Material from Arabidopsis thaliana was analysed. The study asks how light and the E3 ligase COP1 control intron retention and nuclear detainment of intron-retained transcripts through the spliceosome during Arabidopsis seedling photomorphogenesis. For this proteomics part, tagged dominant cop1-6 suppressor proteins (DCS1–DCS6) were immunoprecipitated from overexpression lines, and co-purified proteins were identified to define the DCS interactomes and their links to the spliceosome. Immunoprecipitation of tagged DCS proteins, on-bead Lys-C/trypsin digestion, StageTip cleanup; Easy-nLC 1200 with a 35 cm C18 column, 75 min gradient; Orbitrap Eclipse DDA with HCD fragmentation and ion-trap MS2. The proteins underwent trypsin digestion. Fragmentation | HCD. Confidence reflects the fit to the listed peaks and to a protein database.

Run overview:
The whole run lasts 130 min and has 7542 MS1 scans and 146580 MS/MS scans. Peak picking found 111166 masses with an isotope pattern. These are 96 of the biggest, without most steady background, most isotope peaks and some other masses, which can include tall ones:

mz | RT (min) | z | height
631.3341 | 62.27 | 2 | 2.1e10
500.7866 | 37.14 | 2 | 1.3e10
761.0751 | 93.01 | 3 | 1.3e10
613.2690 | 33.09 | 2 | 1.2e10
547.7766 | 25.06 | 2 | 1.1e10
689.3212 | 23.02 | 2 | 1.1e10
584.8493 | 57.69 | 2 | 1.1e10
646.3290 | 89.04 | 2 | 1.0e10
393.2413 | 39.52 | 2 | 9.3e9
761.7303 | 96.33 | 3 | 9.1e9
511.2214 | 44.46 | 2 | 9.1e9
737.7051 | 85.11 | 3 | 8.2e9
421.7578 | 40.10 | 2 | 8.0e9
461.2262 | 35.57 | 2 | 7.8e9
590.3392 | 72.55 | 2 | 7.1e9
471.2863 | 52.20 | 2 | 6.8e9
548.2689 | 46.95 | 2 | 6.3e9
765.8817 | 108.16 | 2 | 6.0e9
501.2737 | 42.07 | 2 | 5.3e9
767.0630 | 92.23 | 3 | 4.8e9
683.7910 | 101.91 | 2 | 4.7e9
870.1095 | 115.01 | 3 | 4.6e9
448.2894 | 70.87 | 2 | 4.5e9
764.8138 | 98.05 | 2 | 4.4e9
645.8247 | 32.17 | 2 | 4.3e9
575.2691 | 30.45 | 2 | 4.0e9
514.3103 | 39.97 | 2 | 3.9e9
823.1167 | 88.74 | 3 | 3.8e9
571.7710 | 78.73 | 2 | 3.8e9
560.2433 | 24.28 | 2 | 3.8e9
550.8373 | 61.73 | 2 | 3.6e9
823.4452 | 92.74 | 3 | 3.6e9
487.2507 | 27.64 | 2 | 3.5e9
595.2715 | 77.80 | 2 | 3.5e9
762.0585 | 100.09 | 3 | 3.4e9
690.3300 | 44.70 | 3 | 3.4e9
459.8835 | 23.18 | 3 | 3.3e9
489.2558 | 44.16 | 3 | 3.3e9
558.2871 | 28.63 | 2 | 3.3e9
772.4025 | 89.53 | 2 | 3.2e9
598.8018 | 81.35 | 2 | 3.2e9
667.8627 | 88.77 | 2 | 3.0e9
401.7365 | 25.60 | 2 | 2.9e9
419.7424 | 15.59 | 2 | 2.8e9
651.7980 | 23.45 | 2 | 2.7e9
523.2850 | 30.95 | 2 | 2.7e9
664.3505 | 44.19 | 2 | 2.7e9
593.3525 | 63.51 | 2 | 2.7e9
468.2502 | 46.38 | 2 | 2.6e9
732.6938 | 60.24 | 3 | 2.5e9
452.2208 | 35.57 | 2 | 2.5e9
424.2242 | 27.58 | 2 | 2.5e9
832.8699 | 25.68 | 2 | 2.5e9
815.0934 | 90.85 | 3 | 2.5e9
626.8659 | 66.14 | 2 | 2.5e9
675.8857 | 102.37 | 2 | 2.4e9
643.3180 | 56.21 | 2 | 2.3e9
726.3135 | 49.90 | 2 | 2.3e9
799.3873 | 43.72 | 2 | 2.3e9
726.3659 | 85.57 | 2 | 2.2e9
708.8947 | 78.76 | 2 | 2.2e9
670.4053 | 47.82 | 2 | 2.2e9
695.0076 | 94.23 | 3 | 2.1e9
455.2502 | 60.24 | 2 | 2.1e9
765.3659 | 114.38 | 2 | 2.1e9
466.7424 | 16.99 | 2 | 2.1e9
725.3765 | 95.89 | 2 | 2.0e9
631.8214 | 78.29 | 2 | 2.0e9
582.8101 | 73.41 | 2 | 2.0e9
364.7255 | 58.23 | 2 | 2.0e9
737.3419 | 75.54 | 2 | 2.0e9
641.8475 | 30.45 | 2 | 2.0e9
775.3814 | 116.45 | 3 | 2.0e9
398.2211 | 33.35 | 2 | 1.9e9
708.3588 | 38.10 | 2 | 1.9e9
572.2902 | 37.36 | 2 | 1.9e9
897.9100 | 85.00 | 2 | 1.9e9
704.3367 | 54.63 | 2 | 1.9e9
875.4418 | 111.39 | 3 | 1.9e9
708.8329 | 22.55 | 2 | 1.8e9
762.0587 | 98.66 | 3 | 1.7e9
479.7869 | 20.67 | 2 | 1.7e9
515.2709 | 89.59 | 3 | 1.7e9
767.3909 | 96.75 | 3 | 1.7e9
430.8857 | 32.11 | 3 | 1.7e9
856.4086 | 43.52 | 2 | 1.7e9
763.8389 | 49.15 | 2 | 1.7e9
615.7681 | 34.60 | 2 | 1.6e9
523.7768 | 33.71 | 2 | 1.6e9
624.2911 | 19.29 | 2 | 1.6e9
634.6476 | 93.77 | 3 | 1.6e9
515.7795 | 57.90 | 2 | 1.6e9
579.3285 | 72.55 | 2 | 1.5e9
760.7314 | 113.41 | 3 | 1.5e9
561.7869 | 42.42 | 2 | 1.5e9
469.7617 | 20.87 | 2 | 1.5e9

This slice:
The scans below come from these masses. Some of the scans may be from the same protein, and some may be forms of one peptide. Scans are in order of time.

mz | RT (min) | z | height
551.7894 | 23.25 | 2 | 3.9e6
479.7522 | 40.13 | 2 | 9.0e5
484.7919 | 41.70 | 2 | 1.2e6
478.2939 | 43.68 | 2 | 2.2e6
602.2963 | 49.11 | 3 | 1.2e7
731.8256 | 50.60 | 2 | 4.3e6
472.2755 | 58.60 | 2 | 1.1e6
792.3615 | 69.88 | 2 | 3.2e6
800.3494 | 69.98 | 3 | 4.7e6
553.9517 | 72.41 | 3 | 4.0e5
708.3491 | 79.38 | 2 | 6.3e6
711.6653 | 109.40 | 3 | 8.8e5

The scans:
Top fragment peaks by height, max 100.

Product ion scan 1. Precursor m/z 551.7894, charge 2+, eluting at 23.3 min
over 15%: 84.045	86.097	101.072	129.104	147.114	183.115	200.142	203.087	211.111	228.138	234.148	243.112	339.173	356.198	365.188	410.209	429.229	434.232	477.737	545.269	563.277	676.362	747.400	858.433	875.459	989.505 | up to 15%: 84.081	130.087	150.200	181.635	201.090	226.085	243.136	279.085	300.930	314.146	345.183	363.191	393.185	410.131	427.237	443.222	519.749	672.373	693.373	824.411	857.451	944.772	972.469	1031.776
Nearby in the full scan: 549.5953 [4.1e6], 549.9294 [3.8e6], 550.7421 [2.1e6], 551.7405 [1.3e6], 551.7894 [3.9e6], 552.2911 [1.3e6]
Putative peptide: LNQALEAESK, almost certain
Source protein: Myosin-6 (XI-2, Q9LKB9)
Peak identities:
84.045  immonium E-H2O
84.081  immonium K-NH3
86.097  immonium L/I
101.072  immonium Q
129.104  y1-H2O+
130.087  y1-NH3+
147.114  y1+
200.142  a2+
201.090  EA internal
211.111  b2-NH3+
228.138  b2+
234.148  y2+
243.112  NQ internal
243.136  LE internal
339.173  b3-NH3+
345.183  y3-H2O+
356.198  b3+
363.191  y3+
410.209  b4-NH3+
427.237  b4+
429.229  y8-H2O++
434.232  y4+
443.222  LEAE internal
545.269  y5-H2O+
563.277  y5+
676.362  y6+
747.400  y7+
857.451  y8-H2O+
858.433  y8-NH3+
875.459  y8+
972.469  y9-NH3+
989.505  y9+

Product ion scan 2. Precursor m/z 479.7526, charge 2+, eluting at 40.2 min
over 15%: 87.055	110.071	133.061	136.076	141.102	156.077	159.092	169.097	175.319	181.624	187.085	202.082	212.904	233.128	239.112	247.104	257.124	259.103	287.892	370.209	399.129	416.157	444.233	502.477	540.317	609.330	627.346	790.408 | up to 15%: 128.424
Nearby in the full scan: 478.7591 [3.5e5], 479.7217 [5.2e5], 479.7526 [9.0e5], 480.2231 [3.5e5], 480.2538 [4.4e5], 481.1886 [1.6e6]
Putative peptide: APYSAVITH, almost certain
Source protein: Isoleucine--tRNA ligase, chloroplastic/mitochondrial (OVA2, Q8RXK8)
Peak identities:
110.071  immonium H
136.076  immonium Y
141.102  a2+
156.077  y1+
169.097  b2+
239.112  y2-H2O+
257.124  y2+
370.209  y3+
444.233  y8++
540.317  y5+
609.330  y6-H2O+
627.346  y6+
790.408  y7+

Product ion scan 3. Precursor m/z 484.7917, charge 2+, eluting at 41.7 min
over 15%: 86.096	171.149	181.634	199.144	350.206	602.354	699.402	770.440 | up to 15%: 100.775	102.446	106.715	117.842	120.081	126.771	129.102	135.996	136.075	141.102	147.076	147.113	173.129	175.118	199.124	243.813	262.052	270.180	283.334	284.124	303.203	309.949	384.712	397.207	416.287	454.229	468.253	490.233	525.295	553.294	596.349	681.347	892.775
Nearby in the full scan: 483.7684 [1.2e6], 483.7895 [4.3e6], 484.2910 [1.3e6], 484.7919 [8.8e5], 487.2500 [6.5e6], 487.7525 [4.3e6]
Putative peptide: VVAPGEIGVK, almost certain
Source protein: P-loop containing nucleoside triphosphate hydrolases superfamily protein (At3g19740, F4JCC9)
Peak identities:
86.096  immonium L/I
129.102  y1-H2O+
147.113  y1+
171.149  a2+
199.144  b2+
270.180  b3+
284.124  PGE internal
303.203  y3+
350.206  y7++
397.207  PGEI internal
416.287  y4+
454.229  PGEIG internal
553.294  b6+
602.354  y6+
699.402  y7+
770.440  y8+

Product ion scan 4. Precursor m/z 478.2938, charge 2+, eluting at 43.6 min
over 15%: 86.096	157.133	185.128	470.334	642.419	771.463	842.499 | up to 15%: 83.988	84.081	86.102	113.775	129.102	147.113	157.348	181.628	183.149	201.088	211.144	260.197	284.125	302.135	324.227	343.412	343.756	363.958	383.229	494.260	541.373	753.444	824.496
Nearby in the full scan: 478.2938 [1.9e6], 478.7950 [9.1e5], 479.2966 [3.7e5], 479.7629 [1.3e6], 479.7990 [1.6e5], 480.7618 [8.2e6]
Putative peptide: IAETAPIIK, almost certain
Source protein: Myosin-6 (XI-2, Q9LKB9)
Peak identities:
84.081  immonium K-NH3
86.096  immonium L/I
129.102  y1-H2O+
147.113  y1+
157.133  a2+
183.149  PI-CO internal
185.128  b2+
201.088  AE internal
211.144  PI internal
260.197  y2+
284.125  AET-H2O internal
302.135  AET internal
324.227  PII internal
383.229  TAPI internal
470.334  y4+
541.373  y5+
642.419  y6+
753.444  y7-H2O+
771.463  y7+
824.496  y8-H2O+
842.499  y8+

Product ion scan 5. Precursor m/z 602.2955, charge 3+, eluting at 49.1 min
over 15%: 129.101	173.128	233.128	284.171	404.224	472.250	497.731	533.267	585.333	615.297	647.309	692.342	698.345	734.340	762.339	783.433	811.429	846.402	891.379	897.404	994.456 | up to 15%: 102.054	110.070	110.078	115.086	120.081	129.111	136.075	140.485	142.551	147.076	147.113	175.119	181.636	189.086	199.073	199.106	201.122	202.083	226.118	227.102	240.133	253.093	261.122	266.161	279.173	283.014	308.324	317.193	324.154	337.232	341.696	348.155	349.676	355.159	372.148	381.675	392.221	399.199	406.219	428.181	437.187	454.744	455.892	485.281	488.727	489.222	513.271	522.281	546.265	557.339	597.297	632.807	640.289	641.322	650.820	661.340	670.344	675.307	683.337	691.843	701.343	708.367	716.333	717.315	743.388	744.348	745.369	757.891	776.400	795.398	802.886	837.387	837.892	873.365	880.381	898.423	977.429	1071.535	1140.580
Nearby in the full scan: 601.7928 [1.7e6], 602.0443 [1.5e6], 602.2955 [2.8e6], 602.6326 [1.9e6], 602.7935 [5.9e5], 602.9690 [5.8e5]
Putative peptide: LSDRLPEPYSNESAAR, almost certain
Source protein: Cytochrome c1 2, heme protein, mitochondrial (CYC1-2, Q9FKS5)
Peak identities:
102.054  immonium E
136.075  immonium Y
173.128  a2+
175.119  y1+
199.106  PE-CO internal
201.122  b2+
202.083  SN internal
227.102  PE internal
233.128  PY-CO internal
261.122  PY internal
317.193  y3+
324.154  y6++
341.696  b6++
348.155  PYS internal
404.224  y4+
406.219  b7++
454.744  b8++
472.250  b4+
488.727  y9-H2O++
489.222  y9-NH3++
497.731  y9++
533.267  y5+
557.339  a5+
585.333  b5+
647.309  y6+
716.333  y7-H2O+
717.315  y7-NH3+
734.340  y7+
745.369  y13++
783.433  a7+
802.886  y14++
811.429  b7+
837.387  y15-H2O++
837.892  y15-NH3++
846.402  y15++
880.381  y8-NH3+
897.404  y8+
977.429  y9-NH3+
994.456  y9+
1071.535  b9+
Likely interfering peptide: KEEEVKPQETTTLESEFDHK (4+, m/z 601.79): y1+ 147.113, y2+ 284.171, y3+ 399.199, y4+ 546.265, b5+ 615.297, y5+ 675.307, b6+ 743.388, y6+ 762.339, y7+ 891.379

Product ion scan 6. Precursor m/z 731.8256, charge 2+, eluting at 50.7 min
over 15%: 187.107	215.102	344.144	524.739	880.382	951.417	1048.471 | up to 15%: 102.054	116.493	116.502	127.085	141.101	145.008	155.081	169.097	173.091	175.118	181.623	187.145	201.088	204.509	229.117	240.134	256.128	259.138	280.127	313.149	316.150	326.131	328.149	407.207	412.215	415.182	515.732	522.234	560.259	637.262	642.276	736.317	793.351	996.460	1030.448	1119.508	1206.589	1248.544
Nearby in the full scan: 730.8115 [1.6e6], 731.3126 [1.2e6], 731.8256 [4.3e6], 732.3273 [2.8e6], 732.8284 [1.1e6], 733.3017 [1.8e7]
Putative peptide: DVEAPASGVDDMTR, almost certain
Source protein: Myosin-6 (XI-2, Q9LKB9) (or a close relative)
Peak identities:
102.054  immonium E
141.101  AP-CO internal
169.097  AP internal
173.091  EA-CO internal
175.118  y1+
187.107  a2+
201.088  EA internal
215.102  b2+
229.117  VE internal
240.134  APA internal
256.128  PAS internal
259.138  y2-NH3+
313.149  PASG internal
316.150  a3+
326.131  b3-H2O+
344.144  b3+
407.207  y3+
415.182  b4+
515.732  y10-H2O++
522.234  y4+
524.739  y10++
560.259  y11++
637.262  y5+
793.351  y7+
880.382  y8+
951.417  y9+
1048.471  y10+
1119.508  y11+
1248.544  y12+

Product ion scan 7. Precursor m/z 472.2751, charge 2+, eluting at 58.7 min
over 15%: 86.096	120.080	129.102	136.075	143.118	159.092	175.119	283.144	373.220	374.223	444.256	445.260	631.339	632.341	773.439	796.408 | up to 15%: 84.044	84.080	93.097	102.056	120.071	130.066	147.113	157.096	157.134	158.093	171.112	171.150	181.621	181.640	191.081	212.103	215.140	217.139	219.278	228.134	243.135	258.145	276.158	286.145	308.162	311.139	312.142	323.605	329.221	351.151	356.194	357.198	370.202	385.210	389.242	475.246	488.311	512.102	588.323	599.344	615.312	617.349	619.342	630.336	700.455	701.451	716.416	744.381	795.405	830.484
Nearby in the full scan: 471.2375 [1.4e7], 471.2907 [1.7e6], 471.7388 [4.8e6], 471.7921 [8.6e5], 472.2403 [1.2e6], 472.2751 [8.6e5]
Putative peptide: GLGVEVLEK, almost certain
Source protein: Sphingosine-1-phosphate lyase (DPL1, Q9C509)
Peak identities:
84.044  immonium E-H2O
84.080  immonium K-NH3
86.096  immonium L/I
102.056  immonium E
129.102  y1-H2O+
143.118  a2+
147.113  y1+
171.112  b2+
228.134  b3+
258.145  y2-H2O+
276.158  y2+
385.210  GVEV internal
389.242  y3+
488.311  y4+
599.344  y5-H2O+
617.349  y5+
716.416  y6+
773.439  y7+

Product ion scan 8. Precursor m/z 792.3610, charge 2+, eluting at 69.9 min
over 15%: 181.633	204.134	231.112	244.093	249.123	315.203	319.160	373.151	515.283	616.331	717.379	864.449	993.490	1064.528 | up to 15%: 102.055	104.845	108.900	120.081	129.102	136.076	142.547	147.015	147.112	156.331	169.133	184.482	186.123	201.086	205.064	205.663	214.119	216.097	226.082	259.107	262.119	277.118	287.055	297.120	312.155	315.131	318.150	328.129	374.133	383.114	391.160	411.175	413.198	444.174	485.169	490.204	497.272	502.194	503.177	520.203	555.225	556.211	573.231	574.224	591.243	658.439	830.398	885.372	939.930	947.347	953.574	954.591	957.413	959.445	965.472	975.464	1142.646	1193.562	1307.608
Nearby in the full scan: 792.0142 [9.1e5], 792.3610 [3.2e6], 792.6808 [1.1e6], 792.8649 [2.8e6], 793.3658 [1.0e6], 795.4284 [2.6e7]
Putative peptide: EFNEAEFTTPVDGK, almost certain
Source protein: Myosin-6 (XI-2, Q9LKB9)
Peak identities:
102.055  a1+
120.081  immonium F
129.102  y1-H2O+
147.112  y1+
186.123  y2-H2O+
201.086  EA internal
204.134  y2+
216.097  NE-CO internal
226.082  NE-H2O internal
244.093  NE internal
249.123  a2+
259.107  b2-H2O+
262.119  FN internal
277.118  b2+
297.120  NEA-H2O internal
312.155  PVD internal
315.131  NEA internal
319.160  y3+
373.151  b3-H2O+
374.133  b3-NH3+
391.160  b3+
444.174  NEAE internal
497.272  y5-H2O+
502.194  b4-H2O+
503.177  b4-NH3+
515.283  y5+
520.203  b4+
573.231  b5-H2O+
574.224  b5-NH3+
591.243  b5+
616.331  y6+
717.379  y7+
864.449  y8+
975.464  y9-H2O+
993.490  y9+
1064.528  y10+
1193.562  y11+
1307.608  y12+

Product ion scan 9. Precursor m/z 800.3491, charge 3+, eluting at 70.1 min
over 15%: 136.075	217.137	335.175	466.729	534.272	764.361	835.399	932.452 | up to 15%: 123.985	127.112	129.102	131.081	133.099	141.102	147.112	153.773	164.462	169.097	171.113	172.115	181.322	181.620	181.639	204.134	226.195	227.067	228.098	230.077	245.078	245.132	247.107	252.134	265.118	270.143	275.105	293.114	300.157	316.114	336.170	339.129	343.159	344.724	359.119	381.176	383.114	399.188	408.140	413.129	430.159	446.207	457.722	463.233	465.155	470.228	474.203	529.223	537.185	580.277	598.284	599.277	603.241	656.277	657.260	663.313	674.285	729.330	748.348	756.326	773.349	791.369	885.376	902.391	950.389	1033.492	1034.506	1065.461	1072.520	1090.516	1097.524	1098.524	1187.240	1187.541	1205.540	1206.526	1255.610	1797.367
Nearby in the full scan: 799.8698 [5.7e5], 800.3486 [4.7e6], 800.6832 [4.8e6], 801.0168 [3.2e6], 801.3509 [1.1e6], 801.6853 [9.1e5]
Putative peptide: MLNDEAVEYEDGTPATEAQMGK, almost certain
Source protein: Cytochrome c1 2, heme protein, mitochondrial (CYC1-2, Q9FKS5)
Peak identities:
129.102  y1-H2O+
136.075  immonium Y
141.102  PA-CO internal
147.112  y1+
169.097  PA internal
171.113  AV internal
204.134  y2+
217.137  a2+
227.067  DE-H2O internal
230.077  ND internal
245.078  DE internal
245.132  b2+
252.134  TPA-H2O internal
265.118  EY-CO internal
270.143  TPA internal
275.105  EY-H2O internal
293.114  EY internal
300.157  EAV internal
316.114  DEA internal
335.175  y3+
343.159  LND internal
359.119  NDE internal
399.188  PATE internal
408.140  YED internal
430.159  NDEA internal
446.207  y4-NH3+
457.722  y9-H2O++
463.233  y4+
466.729  y9++
470.228  PATEA internal
474.203  b4+
534.272  y5+
537.185  EYED internal
598.284  PATEAQ internal
603.241  b5+
656.277  b6-H2O+
657.260  b6-NH3+
663.313  y6+
674.285  b6+
756.326  b7-NH3+
764.361  y7+
773.349  b7+
835.399  y8+
885.376  b8-NH3+
902.391  b8+
932.452  y9+
1033.492  y10+
1065.461  b9+
1072.520  y11-H2O+
1090.516  y11+
1187.541  y12-H2O+
1205.540  y12+

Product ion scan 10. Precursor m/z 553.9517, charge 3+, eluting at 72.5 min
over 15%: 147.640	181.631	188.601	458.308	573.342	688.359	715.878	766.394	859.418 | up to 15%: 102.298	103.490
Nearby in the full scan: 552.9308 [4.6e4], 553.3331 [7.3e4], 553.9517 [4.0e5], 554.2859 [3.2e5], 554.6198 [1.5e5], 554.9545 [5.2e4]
Putative peptide: GATNRPFDLDDAVIR, highly likely
Source protein: P-loop containing nucleoside triphosphate hydrolases superfamily protein (At3g19740, F4JCC9)
Peak identities:
458.308  y4+
573.342  y5+
688.359  y6+
715.878  y12++
766.394  y13++
859.418  b8+

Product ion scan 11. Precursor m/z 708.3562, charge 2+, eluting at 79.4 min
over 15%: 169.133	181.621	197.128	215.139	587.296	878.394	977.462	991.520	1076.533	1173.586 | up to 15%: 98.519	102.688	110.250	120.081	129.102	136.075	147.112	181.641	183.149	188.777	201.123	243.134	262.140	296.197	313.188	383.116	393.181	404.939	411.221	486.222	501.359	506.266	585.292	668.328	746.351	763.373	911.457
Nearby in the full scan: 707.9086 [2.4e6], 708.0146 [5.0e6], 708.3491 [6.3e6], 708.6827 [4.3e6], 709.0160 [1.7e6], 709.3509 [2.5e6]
Putative peptide: EIPVVDQELMDK, almost certain
Source protein: Myosin-6 (XI-2, Q9LKB9)
Peak identities:
129.102  y1-H2O+
147.112  y1+
169.133  PV-CO internal
197.128  PV internal
215.139  a2+
243.134  b2+
262.140  y2+
296.197  PVV internal
393.181  y3+
486.222  DQEL internal
506.266  y4+
587.296  y10++
668.328  PVVDQE internal
763.373  y6+
878.394  y7+
977.462  y8+
1076.533  y9+
1173.586  y10+

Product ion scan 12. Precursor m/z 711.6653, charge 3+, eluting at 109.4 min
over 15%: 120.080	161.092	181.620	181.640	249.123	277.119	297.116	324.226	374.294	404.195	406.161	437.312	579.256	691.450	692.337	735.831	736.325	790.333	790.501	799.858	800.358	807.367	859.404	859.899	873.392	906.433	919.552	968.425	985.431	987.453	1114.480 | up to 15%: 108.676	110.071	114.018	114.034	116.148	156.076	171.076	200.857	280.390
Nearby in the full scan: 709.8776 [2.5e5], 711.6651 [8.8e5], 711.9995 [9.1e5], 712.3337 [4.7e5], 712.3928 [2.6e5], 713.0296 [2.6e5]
Putative peptide: unassigned

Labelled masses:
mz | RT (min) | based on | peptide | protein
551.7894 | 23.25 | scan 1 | LNQALEAESK | XI-2
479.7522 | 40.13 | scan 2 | APYSAVITH | OVA2
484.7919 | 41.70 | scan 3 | VVAPGEIGVK | P-loop containing nucleoside triphosphate hydrolases superfamily protein (F4JCC9)
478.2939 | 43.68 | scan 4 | IAETAPIIK | XI-2
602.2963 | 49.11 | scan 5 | LSDRLPEPYSNESAAR | CYC1-2
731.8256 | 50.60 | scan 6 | DVEAPASGVDDMTR | XI-2 (or a close relative)
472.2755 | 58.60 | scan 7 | GLGVEVLEK | DPL1
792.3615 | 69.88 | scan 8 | EFNEAEFTTPVDGK | XI-2
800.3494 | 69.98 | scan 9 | MLNDEAVEYEDGTPATEAQMGK | CYC1-2
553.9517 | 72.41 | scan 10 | GATNRPFDLDDAVIR | P-loop containing nucleoside triphosphate hydrolases superfamily protein (F4JCC9)
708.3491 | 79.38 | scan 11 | EIPVVDQELMDK | XI-2
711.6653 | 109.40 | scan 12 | unlabelled | -

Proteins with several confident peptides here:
- Scans 1, 4, 6, 8 and 11: 5 peptides of Myosin-6 (XI-2, Q9LKB9). These scans cover residues 56-69, 953-973, 1010-1019 and 1079-1092 of its 1505 residues. 1 of the peptides could also come from a close relative.
- Scans 3 and 10: 2 peptides of P-loop containing nucleoside triphosphate hydrolases superfamily protein (At3g19740, F4JCC9). These scans cover residues 693-702 and 849-863 of its 993 residues.
- Scans 5 and 9: 2 peptides of Cytochrome c1 2, heme protein, mitochondrial (CYC1-2, Q9FKS5). These scans cover residues 153-168 and 229-250 of its 307 residues.